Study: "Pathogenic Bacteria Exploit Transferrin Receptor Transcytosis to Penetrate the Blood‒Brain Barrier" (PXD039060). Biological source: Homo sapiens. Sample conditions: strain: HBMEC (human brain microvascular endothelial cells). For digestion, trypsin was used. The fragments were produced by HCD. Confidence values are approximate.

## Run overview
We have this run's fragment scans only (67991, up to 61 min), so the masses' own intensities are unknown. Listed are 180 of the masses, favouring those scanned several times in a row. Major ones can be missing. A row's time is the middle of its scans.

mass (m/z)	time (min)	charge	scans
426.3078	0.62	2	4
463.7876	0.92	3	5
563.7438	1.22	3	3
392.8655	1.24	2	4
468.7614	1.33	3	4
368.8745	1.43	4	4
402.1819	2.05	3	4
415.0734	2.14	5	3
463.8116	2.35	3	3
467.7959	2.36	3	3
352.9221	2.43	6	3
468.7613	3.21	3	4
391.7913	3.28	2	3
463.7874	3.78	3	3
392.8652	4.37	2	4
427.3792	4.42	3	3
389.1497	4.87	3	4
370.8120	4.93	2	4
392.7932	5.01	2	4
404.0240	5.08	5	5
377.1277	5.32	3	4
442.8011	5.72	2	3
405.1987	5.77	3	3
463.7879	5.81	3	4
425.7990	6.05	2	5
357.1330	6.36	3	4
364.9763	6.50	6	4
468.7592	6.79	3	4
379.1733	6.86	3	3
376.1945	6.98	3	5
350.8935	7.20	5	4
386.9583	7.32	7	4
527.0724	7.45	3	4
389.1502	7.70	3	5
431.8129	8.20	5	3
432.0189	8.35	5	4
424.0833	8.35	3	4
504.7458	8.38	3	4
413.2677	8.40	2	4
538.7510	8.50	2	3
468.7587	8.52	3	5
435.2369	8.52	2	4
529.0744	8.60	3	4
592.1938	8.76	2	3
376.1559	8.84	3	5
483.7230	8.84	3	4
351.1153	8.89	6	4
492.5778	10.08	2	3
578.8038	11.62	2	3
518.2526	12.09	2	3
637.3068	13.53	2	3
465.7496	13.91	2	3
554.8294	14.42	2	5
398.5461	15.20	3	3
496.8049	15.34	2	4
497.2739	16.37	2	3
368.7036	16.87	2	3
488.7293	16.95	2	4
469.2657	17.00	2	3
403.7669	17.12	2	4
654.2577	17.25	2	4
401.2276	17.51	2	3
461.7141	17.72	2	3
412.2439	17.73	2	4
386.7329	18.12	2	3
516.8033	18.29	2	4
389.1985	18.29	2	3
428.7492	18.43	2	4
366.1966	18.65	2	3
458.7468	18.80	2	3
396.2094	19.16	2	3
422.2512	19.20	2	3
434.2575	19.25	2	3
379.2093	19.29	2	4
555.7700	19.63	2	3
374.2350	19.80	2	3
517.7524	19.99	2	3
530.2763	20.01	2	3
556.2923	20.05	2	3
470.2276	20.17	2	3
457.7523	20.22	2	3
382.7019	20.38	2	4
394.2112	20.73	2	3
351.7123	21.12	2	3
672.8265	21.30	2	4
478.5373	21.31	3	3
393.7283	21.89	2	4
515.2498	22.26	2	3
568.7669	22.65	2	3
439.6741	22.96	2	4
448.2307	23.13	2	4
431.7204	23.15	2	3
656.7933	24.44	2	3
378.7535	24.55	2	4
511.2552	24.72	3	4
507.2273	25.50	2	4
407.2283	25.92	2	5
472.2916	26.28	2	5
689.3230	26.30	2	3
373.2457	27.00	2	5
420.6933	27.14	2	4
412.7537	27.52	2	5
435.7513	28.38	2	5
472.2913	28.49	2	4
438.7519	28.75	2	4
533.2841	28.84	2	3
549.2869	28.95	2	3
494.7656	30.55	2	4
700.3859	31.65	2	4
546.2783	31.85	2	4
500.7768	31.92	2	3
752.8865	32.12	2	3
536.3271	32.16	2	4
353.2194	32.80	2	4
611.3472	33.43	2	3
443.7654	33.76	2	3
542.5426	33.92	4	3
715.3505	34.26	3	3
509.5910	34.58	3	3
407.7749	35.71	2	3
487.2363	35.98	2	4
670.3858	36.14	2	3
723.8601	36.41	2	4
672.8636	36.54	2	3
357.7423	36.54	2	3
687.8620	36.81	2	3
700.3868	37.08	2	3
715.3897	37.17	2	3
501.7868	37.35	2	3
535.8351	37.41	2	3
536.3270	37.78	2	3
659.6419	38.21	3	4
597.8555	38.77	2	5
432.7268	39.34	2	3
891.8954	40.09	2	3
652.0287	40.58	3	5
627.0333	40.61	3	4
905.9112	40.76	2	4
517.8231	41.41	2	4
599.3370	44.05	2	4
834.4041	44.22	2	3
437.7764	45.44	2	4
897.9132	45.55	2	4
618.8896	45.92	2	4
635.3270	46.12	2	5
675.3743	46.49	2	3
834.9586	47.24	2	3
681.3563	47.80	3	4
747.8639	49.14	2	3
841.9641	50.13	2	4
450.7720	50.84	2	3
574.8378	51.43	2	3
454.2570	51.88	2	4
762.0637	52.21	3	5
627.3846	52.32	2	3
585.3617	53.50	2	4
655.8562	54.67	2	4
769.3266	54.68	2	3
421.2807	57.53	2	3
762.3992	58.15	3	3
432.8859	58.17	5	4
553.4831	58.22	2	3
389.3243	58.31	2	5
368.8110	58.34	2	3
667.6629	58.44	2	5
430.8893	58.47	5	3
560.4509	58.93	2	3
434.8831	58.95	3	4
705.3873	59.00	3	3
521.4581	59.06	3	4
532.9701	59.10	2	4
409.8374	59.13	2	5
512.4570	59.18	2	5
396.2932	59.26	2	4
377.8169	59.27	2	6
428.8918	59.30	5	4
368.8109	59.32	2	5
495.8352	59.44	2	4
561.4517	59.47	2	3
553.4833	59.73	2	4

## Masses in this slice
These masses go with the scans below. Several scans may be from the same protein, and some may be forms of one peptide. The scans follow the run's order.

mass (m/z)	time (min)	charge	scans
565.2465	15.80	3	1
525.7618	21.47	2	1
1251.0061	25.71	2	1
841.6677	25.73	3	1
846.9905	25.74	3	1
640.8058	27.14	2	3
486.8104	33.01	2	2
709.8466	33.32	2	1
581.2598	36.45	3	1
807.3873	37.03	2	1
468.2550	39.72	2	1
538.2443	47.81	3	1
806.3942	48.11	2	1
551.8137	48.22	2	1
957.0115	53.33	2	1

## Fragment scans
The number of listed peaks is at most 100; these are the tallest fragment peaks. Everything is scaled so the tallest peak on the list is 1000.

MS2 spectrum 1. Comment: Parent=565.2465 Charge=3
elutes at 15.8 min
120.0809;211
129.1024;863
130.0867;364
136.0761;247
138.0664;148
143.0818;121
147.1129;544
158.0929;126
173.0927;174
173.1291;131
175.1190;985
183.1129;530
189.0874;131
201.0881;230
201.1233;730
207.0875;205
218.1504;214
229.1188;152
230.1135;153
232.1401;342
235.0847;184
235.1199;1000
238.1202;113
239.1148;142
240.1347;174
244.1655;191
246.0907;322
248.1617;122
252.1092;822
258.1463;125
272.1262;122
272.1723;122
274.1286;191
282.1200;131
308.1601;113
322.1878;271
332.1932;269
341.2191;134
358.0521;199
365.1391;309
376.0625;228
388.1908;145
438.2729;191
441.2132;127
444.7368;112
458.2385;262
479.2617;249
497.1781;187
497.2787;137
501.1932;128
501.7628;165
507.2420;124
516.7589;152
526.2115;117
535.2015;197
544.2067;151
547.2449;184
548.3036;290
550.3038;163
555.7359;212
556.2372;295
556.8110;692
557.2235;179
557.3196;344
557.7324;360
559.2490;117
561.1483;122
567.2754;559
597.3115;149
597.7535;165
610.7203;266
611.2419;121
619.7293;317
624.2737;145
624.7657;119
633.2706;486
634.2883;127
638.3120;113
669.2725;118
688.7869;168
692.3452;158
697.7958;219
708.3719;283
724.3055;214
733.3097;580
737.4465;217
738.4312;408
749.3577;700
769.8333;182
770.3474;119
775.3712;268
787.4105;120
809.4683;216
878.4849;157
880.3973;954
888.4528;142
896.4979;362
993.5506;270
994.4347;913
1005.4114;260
Sequence: EVAEAATGEDASSPPPK with a calcium ion in place of two protons (+37.947 Da); the site is not settled [90%]
From: Synaptic vesicle membrane protein VAT-1 homolog (VAT1, Q99536)
Annotated peaks: [(129.1024, "y1-H2O"), (130.0867, "y1-NH3"), (147.1129, "y1"), (201.1233, "a2"), (229.1188, "b2"), (244.1655, "y2"), (341.2191, "y3"), (438.2729, "y4"), (559.2490, "precursor-H2O³⁺"), (597.7535, "y12²⁺"), (624.2737, "y13-H2O²⁺"), (624.7657, "y13-NH3²⁺"), (633.2706, "y13²⁺"), (688.7869, "y14-H2O²⁺"), (697.7958, "y14²⁺"), (724.3055, "y15-H2O²⁺"), (733.3097, "y15²⁺")]

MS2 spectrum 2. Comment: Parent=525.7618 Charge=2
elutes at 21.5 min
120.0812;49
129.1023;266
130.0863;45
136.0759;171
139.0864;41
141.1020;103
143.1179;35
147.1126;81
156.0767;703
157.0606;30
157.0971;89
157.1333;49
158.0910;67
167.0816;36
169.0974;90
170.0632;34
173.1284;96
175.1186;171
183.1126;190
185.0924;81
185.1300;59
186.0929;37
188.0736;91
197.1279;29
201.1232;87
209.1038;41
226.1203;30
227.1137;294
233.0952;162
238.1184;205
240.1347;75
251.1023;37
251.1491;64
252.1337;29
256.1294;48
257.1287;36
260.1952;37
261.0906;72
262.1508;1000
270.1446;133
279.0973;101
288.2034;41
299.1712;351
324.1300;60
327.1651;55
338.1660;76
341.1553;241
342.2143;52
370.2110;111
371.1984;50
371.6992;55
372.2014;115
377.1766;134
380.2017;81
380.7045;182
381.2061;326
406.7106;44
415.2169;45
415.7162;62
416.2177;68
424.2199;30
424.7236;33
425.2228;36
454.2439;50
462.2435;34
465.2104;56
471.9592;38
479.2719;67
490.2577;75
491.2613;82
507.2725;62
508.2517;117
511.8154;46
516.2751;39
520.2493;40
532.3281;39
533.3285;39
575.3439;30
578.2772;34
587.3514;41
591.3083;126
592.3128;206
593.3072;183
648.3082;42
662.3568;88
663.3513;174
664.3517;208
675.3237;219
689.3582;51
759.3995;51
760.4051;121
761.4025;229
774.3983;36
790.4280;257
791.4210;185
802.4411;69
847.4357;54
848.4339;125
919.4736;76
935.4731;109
Sequence: MEGSASEVLK [65%]; alternatively anything else [35%]
From: Spermatogenesis-associated serine-rich protein 2 (SPATS2, Q86XZ4), if the peptide is right
Annotated peaks: [(129.1023, "y1-H2O"), (130.0863, "y1-NH3"), (147.1126, "y1"), (233.0952, "a2"), (260.1952, "y2"), (261.0906, "b2"), (575.3439, "y5"), (790.4280, "y8"), (919.4736, "y9")]

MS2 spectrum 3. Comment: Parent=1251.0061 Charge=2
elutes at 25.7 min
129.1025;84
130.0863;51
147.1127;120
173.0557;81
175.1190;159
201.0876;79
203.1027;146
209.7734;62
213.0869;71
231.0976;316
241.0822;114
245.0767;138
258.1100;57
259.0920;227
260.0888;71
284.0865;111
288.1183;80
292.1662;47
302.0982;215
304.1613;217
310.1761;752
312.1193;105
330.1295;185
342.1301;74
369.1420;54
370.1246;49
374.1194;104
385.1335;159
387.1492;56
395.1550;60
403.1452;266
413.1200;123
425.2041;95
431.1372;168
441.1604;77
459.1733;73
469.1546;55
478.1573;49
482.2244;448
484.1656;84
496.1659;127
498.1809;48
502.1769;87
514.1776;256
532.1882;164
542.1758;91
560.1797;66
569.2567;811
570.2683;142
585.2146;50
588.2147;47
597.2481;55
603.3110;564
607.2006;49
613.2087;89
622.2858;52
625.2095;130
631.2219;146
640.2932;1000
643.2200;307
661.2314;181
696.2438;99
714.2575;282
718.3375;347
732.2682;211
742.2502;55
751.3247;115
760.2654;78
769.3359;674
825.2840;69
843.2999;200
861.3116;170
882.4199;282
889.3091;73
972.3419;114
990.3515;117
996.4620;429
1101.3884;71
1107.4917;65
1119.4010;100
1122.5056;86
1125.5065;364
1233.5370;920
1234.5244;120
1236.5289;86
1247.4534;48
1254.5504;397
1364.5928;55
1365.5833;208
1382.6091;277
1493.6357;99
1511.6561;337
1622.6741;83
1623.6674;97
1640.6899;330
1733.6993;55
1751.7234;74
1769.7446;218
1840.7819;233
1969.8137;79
Sequence: TEGDEEAEEEQEENLEASGDYK [99%]
From: X-ray repair cross-complementing protein 6 (XRCC6, P12956)
Annotated peaks: [(129.1025, "y1-H2O"), (130.0863, "y1-NH3"), (147.1127, "y1"), (173.0557, "int GD"), (201.0876, "int EA"), (203.1027, "a2"), (213.0869, "b2-H2O"), (231.0976, "b2"), (241.0822, "int EE-H2O"), (245.0767, "int DE"), (258.1100, "int EQ"), (259.0920, "int EE"), (260.0888, "int SGD"), (284.0865, "int EGD-H2O"), (288.1183, "b3"), (292.1662, "y2-H2O"), (302.0982, "int EGD"), (310.1761, "y2"), (312.1193, "int EEA-H2O"), (330.1295, "int EEA"), (369.1420, "int EEQ-H2O"), (374.1194, "int DEE"), (385.1335, "b4-H2O"), (387.1492, "int EEQ"), (403.1452, "b4"), (425.2041, "y3"), (459.1733, "int EEAE"), (482.2244, "y4"), (514.1776, "b5-H2O"), (532.1882, "b5"), (569.2567, "y5"), (622.2858, "y6-H2O"), (640.2932, "y6"), (643.2200, "b6-H2O"), (661.2314, "b6"), (714.2575, "b7-H2O"), (732.2682, "b7"), (751.3247, "y7-H2O"), (769.3359, "y7"), (843.2999, "b8-H2O"), (861.3116, "b8"), (882.4199, "y8"), (972.3419, "b9-H2O"), (990.3515, "b9"), (996.4620, "y9"), (1101.3884, "b10-H2O"), (1107.4917, "y10-H2O"), (1119.4010, "b10"), (1125.5065, "y10"), (1236.5289, "y11-H2O"), (1247.4534, "b11"), (1254.5504, "y11"), (1364.5928, "y12-H2O"), (1365.5833, "y12-NH3"), (1382.6091, "y12"), (1493.6357, "y13-H2O"), (1511.6561, "y13"), (1622.6741, "y14-H2O"), (1623.6674, "y14-NH3"), (1640.6899, "y14"), (1751.7234, "y15-H2O"), (1769.7446, "y15"), (1840.7819, "y16"), (1969.8137, "y17")]

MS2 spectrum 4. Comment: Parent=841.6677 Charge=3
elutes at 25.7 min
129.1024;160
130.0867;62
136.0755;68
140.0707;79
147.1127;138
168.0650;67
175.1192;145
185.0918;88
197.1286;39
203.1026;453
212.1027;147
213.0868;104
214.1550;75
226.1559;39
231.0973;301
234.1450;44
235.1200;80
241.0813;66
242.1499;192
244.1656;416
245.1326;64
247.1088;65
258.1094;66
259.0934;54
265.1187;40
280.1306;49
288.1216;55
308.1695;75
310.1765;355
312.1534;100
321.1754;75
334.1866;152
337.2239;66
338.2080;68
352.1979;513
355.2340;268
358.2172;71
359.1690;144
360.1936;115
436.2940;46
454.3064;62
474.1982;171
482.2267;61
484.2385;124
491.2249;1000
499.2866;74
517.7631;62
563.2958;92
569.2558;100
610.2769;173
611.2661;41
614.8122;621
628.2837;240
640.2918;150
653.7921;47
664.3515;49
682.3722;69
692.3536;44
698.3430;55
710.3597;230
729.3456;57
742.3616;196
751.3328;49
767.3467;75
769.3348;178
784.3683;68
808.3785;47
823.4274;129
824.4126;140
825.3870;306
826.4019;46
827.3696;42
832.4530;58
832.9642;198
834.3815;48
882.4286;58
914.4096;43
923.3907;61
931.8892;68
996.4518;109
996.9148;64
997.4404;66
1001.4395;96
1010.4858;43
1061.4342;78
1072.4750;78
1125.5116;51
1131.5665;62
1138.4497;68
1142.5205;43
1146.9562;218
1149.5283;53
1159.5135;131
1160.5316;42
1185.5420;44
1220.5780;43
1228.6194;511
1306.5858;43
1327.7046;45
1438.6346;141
Against scan 3, this peptide measures about 21.98 Da heavier. Shared peaks include that scan's y2, y4, y5, y6, y7, y8, y9 and y10.
Sequence: TEGDEEAEEEQEENLEASGDYK with a sodium ion in place of a proton (+21.982 Da); the site is not settled [90%]
From: X-ray repair cross-complementing protein 6 (XRCC6, P12956)
Annotated peaks: [(129.1024, "y1-H2O"), (130.0867, "y1-NH3"), (136.0755, "imm. Y"), (147.1127, "y1"), (203.1026, "a2"), (213.0868, "b2-H2O"), (231.0973, "b2"), (288.1216, "b3"), (310.1765, "y2"), (482.2267, "y4"), (569.2558, "y5"), (640.2918, "y6"), (751.3328, "y7-H2O"), (769.3348, "y7"), (882.4286, "y8"), (931.8892, "y16²⁺"), (996.4518, "y9"), (1125.5116, "y10"), (1138.4497, "y20-NH3²⁺"), (1146.9562, "y20²⁺")]

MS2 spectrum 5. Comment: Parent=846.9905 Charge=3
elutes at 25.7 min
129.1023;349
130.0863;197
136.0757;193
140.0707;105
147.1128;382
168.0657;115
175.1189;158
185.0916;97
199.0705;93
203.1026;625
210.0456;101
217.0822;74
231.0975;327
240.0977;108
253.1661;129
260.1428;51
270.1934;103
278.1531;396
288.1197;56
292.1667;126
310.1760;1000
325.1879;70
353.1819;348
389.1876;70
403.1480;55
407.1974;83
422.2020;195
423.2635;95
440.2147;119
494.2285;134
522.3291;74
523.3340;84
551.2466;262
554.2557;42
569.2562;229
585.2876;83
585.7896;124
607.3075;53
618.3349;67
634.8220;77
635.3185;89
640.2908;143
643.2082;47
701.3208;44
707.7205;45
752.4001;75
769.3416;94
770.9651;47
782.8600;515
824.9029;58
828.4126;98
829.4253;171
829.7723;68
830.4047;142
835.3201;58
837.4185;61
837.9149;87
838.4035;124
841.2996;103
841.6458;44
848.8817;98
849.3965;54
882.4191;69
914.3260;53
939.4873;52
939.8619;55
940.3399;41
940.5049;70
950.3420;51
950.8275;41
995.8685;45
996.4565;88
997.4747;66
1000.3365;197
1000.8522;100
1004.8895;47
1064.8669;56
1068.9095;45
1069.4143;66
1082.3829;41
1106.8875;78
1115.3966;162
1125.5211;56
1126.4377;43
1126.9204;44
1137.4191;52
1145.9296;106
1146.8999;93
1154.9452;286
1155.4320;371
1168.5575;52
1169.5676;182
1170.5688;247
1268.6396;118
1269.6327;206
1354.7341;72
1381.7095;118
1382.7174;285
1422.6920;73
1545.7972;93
Against scan 3, the neutral mass is about 37.95 Da heavier. Recurring here: that scan's y1, y2, y5, y6, y7, y8, y9 and y10.
Sequence: TEGDEEAEEEQEENLEASGDYK with a potassium ion in place of a proton (+37.956 Da); the site is not settled [90%]
From: X-ray repair cross-complementing protein 6 (XRCC6, P12956)
Annotated peaks: [(129.1023, "y1-H2O"), (130.0863, "y1-NH3"), (136.0757, "imm. Y"), (147.1128, "y1"), (203.1026, "a2"), (231.0975, "b2"), (288.1197, "b3"), (292.1667, "y2-H2O"), (310.1760, "y2"), (403.1480, "b4"), (407.1974, "y3-H2O"), (551.2466, "y5-H2O"), (554.2557, "y10-H2O²⁺"), (569.2562, "y5"), (640.2908, "y6"), (643.2082, "b6-H2O"), (769.3416, "y7"), (841.2996, "precursor-NH3³⁺"), (882.4191, "y8"), (939.8619, "y16²⁺"), (995.8685, "y17-NH3²⁺"), (996.4565, "y9"), (1068.9095, "y18²⁺"), (1069.4143, "y18²⁺ 13C"), (1125.5211, "y10"), (1126.4377, "y19²⁺"), (1145.9296, "y20-H2O²⁺"), (1154.9452, "y20²⁺")]

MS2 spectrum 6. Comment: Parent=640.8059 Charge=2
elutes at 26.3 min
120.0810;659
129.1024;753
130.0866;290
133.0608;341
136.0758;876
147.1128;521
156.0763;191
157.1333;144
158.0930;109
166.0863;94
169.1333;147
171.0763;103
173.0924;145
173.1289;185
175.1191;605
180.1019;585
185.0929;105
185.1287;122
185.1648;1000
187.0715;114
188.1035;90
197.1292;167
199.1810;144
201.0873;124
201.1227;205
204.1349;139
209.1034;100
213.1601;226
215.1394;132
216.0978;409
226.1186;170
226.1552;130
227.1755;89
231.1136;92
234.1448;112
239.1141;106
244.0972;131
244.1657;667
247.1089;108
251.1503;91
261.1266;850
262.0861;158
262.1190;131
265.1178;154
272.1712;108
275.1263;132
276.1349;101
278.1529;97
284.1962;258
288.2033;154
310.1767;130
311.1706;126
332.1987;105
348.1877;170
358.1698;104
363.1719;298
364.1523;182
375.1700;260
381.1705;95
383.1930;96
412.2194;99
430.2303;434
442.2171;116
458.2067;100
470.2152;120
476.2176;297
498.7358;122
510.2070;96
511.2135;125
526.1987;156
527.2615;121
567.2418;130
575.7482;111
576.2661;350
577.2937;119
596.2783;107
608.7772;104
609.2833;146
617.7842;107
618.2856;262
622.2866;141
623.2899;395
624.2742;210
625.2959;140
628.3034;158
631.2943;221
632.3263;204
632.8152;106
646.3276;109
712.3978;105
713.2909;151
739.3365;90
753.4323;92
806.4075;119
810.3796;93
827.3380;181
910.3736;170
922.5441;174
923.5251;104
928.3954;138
Sequence: no peptide assigned

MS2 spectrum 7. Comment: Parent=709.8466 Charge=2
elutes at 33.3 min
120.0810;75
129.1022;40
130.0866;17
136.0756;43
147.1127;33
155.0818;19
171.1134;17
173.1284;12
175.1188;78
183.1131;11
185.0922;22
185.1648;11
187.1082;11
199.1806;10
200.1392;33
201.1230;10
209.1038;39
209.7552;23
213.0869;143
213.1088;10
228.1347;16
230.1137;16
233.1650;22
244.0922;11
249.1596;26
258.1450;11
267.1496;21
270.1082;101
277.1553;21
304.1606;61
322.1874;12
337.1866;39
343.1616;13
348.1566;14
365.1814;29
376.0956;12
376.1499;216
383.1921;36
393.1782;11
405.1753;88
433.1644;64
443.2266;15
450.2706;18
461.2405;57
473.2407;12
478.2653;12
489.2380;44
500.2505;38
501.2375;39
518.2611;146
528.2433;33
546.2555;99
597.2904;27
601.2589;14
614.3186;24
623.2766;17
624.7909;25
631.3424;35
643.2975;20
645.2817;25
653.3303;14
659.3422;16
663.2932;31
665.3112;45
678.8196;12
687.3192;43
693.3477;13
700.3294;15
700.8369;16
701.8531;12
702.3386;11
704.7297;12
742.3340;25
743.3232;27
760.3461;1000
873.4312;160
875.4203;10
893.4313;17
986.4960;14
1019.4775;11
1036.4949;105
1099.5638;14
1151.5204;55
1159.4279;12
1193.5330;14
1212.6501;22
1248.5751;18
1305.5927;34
Sequence: IGPDYIPTEEER [99%]
From: OCIA domain-containing protein 1 (OCIAD1, Q9NX40)
Annotated peaks: [(136.0756, "imm. Y"), (155.0818, "int GP"), (171.1134, "b2"), (175.1188, "y1"), (185.0922, "int PD-CO"), (213.0869, "int PD"), (249.1596, "int YI-CO"), (270.1082, "int GPD"), (277.1553, "int YI"), (304.1606, "y2"), (365.1814, "b4-H2O"), (376.1499, "int PDY"), (383.1921, "b4"), (518.2611, "a5"), (528.2433, "b5-H2O"), (546.2555, "b5"), (624.7909, "y10²⁺"), (631.3424, "a6"), (645.2817, "y5-H2O"), (659.3422, "b6"), (663.2932, "y5"), (700.8369, "precursor-H2O²⁺"), (742.3340, "y6-H2O"), (743.3232, "y6-NH3"), (760.3461, "y6"), (873.4312, "y7"), (1036.4949, "y8"), (1151.5204, "y9"), (1248.5751, "y10"), (1305.5927, "y11")]

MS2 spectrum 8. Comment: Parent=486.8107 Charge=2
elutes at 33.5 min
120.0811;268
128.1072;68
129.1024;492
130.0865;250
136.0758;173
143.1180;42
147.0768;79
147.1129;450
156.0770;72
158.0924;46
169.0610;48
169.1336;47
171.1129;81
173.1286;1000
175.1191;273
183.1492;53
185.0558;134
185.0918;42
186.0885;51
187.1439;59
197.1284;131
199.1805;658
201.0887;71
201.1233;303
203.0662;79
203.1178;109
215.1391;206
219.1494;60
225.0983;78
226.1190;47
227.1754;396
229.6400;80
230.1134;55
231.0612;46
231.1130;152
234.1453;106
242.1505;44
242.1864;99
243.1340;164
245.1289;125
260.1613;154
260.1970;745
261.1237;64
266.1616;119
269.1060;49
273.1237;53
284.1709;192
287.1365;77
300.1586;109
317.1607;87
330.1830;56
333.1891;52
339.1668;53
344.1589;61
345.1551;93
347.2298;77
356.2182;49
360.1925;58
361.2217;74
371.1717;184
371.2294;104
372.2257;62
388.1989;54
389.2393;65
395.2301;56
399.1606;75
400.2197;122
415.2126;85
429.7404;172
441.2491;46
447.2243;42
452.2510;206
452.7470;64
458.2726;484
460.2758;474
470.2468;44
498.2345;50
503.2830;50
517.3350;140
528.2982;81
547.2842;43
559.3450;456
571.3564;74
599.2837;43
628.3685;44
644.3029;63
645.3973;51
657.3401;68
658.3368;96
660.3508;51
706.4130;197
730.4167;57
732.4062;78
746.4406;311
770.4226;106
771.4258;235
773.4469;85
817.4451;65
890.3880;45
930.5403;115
Sequence: LLTKEQLK [45%]; alternatively LITQGLISK [15%]; alternatively anything else [40%]
Different peptides fit this precursor.
Annotated peaks for the first candidate: [(129.1024, "y1-H2O"), (130.0865, "y1-NH3"), (147.1129, "y1"), (199.1805, "a2"), (227.1754, "b2"), (242.1864, "y2-H2O"), (260.1970, "y2"), (371.2294, "y3-NH3"), (628.3685, "y5-NH3"), (645.3973, "y5"), (746.4406, "y6")]

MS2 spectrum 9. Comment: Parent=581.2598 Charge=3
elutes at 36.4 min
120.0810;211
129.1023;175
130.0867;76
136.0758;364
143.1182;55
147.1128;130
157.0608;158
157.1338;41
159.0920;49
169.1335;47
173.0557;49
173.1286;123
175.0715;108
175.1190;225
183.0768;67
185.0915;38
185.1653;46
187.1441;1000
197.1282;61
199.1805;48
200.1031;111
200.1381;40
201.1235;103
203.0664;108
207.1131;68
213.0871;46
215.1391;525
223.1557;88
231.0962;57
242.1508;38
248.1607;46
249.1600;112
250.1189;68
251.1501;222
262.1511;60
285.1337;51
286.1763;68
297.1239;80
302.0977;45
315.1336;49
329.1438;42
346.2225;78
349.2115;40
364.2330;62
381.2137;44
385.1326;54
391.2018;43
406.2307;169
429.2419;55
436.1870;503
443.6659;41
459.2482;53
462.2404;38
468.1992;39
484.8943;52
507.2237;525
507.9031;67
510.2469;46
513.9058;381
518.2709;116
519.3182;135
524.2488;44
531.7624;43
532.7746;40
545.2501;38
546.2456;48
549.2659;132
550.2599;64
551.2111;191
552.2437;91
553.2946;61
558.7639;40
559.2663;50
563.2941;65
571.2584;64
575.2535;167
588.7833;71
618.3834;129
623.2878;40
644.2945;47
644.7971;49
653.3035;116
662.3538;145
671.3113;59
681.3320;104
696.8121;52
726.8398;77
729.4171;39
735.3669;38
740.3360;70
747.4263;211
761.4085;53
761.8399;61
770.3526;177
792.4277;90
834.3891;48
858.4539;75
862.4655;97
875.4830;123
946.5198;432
Sequence: no confident match

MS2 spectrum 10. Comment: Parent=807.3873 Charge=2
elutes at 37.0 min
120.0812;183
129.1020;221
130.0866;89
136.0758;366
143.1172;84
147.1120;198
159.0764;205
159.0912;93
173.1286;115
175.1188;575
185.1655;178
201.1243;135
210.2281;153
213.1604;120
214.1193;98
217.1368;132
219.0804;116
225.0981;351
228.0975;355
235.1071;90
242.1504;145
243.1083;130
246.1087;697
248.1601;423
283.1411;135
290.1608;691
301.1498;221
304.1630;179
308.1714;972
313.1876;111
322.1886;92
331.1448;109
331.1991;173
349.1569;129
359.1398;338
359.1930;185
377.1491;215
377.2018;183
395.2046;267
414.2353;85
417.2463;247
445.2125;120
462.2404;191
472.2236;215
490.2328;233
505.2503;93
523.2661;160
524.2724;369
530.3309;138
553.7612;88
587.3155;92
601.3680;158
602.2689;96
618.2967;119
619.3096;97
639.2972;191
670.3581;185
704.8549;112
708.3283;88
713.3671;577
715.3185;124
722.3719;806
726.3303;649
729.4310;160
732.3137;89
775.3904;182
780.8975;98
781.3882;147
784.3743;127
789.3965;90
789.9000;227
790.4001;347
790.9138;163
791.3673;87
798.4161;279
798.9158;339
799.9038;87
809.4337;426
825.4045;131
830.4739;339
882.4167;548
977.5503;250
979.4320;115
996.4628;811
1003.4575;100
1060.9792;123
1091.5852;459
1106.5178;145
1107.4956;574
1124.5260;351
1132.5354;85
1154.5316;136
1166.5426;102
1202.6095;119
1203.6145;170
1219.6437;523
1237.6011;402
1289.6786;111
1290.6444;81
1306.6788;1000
Sequence: TGSMLQNGVSDFETK [90%]
From: Spermatogenesis-associated serine-rich protein 2 (SPATS2, Q86XZ4)
Annotated peaks: [(120.0812, "imm. F"), (129.1020, "y1-H2O"), (130.0866, "y1-NH3"), (147.1120, "y1"), (159.0764, "b2"), (228.0975, "b3-H2O"), (246.1087, "b3"), (248.1601, "y2"), (349.1569, "a4"), (359.1398, "b4-H2O"), (359.1930, "y3-H2O"), (377.1491, "b4"), (377.2018, "y3"), (462.2404, "a5"), (472.2236, "b5-H2O"), (490.2328, "b5"), (524.2724, "y4"), (553.7612, "y10-H2O²⁺"), (618.2967, "b6"), (619.3096, "y11²⁺"), (639.2972, "y5"), (708.3283, "y6-H2O"), (726.3303, "y6"), (825.4045, "y7"), (882.4167, "y8"), (979.4320, "y9-NH3"), (996.4628, "y9"), (1106.5178, "y10-H2O"), (1107.4956, "y10-NH3"), (1124.5260, "y10"), (1237.6011, "y11")]
Further peaks fit a co-eluting peptide: GLHSQNFTQALLER (2+), giving y1 175.1188, y2 304.1630, b3 308.1714, b4 395.2046, y3 417.2463, b5 523.2661, y4 530.3309, y5 601.3680, b7 784.3743, y7 830.4739, y9 1091.5852, y10 1219.6437, y11 1306.6788

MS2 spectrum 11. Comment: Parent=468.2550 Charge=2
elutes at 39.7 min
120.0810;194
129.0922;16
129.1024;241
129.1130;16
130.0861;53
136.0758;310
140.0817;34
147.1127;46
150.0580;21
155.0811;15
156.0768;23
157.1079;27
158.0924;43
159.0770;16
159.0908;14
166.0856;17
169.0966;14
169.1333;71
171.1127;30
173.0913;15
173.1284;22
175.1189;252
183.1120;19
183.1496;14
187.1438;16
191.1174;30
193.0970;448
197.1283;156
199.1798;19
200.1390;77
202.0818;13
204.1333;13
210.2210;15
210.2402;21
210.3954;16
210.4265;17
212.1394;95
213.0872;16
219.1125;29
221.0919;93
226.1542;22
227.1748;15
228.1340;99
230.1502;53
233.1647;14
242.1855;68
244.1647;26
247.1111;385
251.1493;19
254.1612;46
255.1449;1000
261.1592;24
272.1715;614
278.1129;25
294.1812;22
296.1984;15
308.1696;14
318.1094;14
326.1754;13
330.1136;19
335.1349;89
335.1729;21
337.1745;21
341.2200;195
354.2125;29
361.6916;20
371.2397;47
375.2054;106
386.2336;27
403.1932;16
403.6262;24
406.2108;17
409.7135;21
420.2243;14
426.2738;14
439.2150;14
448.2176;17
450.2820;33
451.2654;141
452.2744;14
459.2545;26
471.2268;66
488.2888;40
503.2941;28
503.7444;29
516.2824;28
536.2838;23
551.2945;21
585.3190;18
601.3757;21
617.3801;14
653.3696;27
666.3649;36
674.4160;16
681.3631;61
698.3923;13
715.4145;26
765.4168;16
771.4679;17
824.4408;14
Sequence: GYNLLKPM [99%]
From: Synaptic vesicle membrane protein VAT-1 homolog (VAT1, Q99536)
Annotated peaks: [(136.0758, "imm. Y"), (150.0580, "y1"), (193.0970, "a2"), (221.0919, "b2"), (247.1111, "y2"), (318.1094, "b3-NH3"), (335.1349, "b3"), (341.2200, "int NLL"), (375.2054, "y3"), (420.2243, "a4"), (448.2176, "b4"), (488.2888, "y4"), (601.3757, "y5"), (698.3923, "y6-NH3"), (715.4145, "y6")]

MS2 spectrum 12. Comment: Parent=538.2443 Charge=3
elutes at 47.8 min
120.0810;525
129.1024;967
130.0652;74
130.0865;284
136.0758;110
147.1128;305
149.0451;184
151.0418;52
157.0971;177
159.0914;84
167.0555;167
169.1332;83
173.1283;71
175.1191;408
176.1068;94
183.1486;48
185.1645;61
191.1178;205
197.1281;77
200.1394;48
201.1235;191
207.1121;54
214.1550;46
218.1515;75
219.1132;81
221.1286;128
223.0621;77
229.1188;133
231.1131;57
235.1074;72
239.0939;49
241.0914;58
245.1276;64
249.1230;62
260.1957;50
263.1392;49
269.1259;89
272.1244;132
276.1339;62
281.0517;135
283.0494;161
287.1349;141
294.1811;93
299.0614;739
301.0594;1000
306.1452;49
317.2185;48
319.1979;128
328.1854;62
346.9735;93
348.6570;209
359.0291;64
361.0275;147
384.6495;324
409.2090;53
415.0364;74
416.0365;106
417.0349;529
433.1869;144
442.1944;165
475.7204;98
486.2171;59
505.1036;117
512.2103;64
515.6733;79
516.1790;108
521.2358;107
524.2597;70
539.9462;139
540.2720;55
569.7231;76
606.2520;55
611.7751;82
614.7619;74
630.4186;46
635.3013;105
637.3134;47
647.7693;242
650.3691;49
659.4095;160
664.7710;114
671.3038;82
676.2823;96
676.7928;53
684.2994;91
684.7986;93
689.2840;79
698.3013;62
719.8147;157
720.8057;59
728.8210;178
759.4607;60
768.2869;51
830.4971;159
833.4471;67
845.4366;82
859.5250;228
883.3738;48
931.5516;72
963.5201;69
Sequence: GVDIVMDPLGGSDTAK with a calcium ion in place of two protons (+37.947 Da) (unlocalised) [90%]
From: Synaptic vesicle membrane protein VAT-1 homolog (VAT1, Q99536)
Annotated peaks: [(129.1024, "a2"), (130.0865, "y1-NH3"), (147.1128, "y1"), (157.0971, "b2"), (200.1394, "y2-H2O"), (201.1235, "y2-NH3"), (218.1515, "y2"), (272.1244, "b3"), (319.1979, "y3"), (328.1854, "int VDI"), (486.2171, "y14³⁺"), (606.2520, "y12-NH3²⁺"), (614.7619, "y12²⁺"), (635.3013, "y7"), (671.3038, "y13²⁺"), (719.8147, "y14-H2O²⁺"), (728.8210, "y14²⁺"), (768.2869, "b7"), (845.4366, "y9")]

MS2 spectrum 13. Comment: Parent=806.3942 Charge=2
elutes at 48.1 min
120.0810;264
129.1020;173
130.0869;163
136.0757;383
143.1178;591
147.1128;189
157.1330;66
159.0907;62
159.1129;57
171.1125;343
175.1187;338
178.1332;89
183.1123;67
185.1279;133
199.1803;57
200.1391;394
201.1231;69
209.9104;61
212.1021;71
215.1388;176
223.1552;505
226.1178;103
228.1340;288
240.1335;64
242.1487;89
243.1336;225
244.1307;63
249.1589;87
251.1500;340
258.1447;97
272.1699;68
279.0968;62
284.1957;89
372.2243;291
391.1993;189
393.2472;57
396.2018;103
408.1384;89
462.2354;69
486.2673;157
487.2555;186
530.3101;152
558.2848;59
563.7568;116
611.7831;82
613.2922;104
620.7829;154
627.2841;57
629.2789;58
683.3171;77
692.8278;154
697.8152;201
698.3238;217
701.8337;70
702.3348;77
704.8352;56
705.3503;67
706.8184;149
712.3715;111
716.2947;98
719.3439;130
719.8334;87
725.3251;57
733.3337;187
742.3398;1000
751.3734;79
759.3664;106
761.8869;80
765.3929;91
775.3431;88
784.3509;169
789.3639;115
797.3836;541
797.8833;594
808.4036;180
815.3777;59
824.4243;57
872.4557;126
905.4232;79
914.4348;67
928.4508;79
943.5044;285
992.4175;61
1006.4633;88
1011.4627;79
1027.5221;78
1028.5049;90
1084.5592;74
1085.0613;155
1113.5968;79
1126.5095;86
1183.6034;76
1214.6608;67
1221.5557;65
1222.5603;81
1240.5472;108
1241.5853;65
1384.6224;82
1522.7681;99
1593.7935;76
Sequence: NIYVLQELDNPGAK with a calcium ion in place of two protons (+37.947 Da); the site is not settled [25%]; alternatively anything else [75%]
From: X-ray repair cross-complementing protein 6 (XRCC6, P12956), if the peptide is right
Annotated peaks: [(129.1020, "y1-H2O"), (130.0869, "y1-NH3"), (136.0757, "imm. Y"), (147.1128, "y1"), (200.1391, "a2"), (201.1231, "y2-NH3"), (226.1178, "int PGA"), (228.1340, "b2"), (258.1447, "y3-NH3"), (372.2243, "y4"), (391.1993, "b3"), (486.2673, "y5"), (692.8278, "y12²⁺"), (797.3836, "precursor-H2O²⁺"), (797.8833, "precursor-NH3²⁺"), (992.4175, "y9-NH3"), (1011.4627, "b8"), (1126.5095, "b9"), (1221.5557, "y11"), (1222.5603, "b10-H2O"), (1240.5472, "b10"), (1384.6224, "y12")]

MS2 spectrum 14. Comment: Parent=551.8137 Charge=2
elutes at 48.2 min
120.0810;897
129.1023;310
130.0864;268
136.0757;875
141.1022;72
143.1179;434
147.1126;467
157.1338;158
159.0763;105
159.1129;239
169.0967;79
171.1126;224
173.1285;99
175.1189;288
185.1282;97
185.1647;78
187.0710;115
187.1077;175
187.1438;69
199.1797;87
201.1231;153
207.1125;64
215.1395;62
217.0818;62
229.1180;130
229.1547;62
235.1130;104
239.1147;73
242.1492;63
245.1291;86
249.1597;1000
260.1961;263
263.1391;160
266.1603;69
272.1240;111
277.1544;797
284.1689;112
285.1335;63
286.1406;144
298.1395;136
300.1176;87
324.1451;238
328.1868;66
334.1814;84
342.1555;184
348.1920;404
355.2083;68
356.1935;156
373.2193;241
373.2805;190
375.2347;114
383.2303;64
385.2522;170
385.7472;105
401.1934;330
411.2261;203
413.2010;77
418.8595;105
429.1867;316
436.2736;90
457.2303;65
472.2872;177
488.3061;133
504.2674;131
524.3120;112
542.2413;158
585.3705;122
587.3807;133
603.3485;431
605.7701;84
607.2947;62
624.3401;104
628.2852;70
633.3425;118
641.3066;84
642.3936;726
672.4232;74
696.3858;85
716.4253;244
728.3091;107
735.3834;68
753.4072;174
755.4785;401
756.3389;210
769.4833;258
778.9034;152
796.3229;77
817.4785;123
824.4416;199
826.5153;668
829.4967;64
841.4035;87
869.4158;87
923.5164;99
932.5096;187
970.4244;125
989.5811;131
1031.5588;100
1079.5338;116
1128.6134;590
Sequence: GLDTLVESIR [90%]
From: B-cell lymphoma/leukemia 10 (BCL10, O95999)
Annotated peaks: [(143.1179, "a2"), (171.1126, "b2"), (175.1189, "y1"), (286.1406, "b3"), (375.2347, "y3"), (603.3485, "y5"), (716.4253, "y6"), (817.4785, "y7"), (932.5096, "y8")]
Further peaks fit a co-eluting peptide: LYALGLVPTR (2+), giving b2 277.1544, b3 348.1920, y3 373.2193, y4 472.2872, y5 585.3705, y6 642.3936, y7 755.4785, y8 826.5153, y9 989.5811

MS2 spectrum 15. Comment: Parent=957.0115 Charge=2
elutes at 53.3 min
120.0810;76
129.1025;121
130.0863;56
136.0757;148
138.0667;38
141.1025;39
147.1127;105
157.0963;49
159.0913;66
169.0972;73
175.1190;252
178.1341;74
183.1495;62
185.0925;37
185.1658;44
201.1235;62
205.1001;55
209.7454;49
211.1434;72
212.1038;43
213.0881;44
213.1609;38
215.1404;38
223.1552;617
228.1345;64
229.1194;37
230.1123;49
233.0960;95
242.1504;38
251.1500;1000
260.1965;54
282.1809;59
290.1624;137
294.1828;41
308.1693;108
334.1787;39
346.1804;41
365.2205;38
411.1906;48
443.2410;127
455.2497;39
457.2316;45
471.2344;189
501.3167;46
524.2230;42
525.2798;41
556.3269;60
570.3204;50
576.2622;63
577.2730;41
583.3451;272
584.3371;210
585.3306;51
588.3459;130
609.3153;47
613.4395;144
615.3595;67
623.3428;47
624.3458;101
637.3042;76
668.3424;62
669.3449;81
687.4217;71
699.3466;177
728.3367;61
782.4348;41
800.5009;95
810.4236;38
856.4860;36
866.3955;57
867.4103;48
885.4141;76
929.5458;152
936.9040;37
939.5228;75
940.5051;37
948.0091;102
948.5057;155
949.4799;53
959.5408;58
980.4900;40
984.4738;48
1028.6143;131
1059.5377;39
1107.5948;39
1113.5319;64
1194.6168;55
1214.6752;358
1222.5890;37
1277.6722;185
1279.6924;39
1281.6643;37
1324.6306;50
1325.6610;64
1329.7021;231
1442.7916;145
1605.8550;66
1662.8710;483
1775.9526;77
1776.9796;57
Sequence: HLGYLDGEVELVSGVVAR [99%]
From: Synaptic vesicle membrane protein VAT-1 homolog (VAT1, Q99536)
Annotated peaks: [(129.1025, "int GV-CO"), (136.0757, "imm. Y"), (157.0963, "int GV"), (175.1190, "y1"), (185.1658, "int LV-CO"), (201.1235, "int LD-CO"), (213.1609, "int LV"), (223.1552, "a2"), (229.1194, "int LD"), (251.1500, "b2"), (290.1624, "b3-H2O"), (308.1693, "b3"), (334.1787, "int LGY"), (443.2410, "a4"), (471.2344, "b4"), (501.3167, "y5"), (570.3204, "y11-H2O²⁺"), (588.3459, "y6"), (687.4217, "y7"), (699.3466, "b6"), (800.5009, "y8"), (867.4103, "b8-H2O"), (885.4141, "b8"), (929.5458, "y9"), (948.0091, "precursor-H2O²⁺"), (948.5057, "precursor-NH3²⁺"), (984.4738, "b9"), (1028.6143, "y10"), (1113.5319, "b10"), (1214.6752, "y12"), (1325.6610, "b12"), (1329.7021, "y13"), (1442.7916, "y14"), (1605.8550, "y15"), (1662.8710, "y16"), (1775.9526, "y17")]

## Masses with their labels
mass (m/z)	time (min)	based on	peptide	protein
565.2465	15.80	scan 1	EVAEAATGEDASSPPPK + a calcium ion in place of two protons (+37.947 Da) (site open)	VAT1
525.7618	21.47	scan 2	MEGSASEVLK (uncertain)	SPATS2, if the peptide is right
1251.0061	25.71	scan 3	TEGDEEAEEEQEENLEASGDYK	XRCC6
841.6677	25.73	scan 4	TEGDEEAEEEQEENLEASGDYK, carrying a sodium ion in place of a proton (+21.982 Da) at an undetermined site	XRCC6
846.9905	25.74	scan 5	TEGDEEAEEEQEENLEASGDYK with a potassium ion in place of a proton (+37.956 Da); the site is not settled	XRCC6
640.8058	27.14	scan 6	no label	-
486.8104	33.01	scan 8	LLTKEQLK (only a guess)	-
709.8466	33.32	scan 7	IGPDYIPTEEER	OCIAD1
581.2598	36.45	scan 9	no label	-
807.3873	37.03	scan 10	TGSMLQNGVSDFETK	SPATS2
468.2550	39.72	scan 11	GYNLLKPM	VAT1
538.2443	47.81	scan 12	GVDIVMDPLGGSDTAK and a calcium ion in place of two protons (+37.947 Da), position not fixed by the fragments	VAT1
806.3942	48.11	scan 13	NIYVLQELDNPGAK and a calcium ion in place of two protons (+37.947 Da), position not fixed by the fragments (only a guess)	XRCC6, if the peptide is right
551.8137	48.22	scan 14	GLDTLVESIR	BCL10
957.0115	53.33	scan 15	HLGYLDGEVELVSGVVAR	VAT1

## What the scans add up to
- Scans 1, 11, 12 and 15: 4 peptides of Synaptic vesicle membrane protein VAT-1 homolog (VAT1, Q99536). These scans cover residues 6-22, 256-279 and 327-344 of its 393 residues.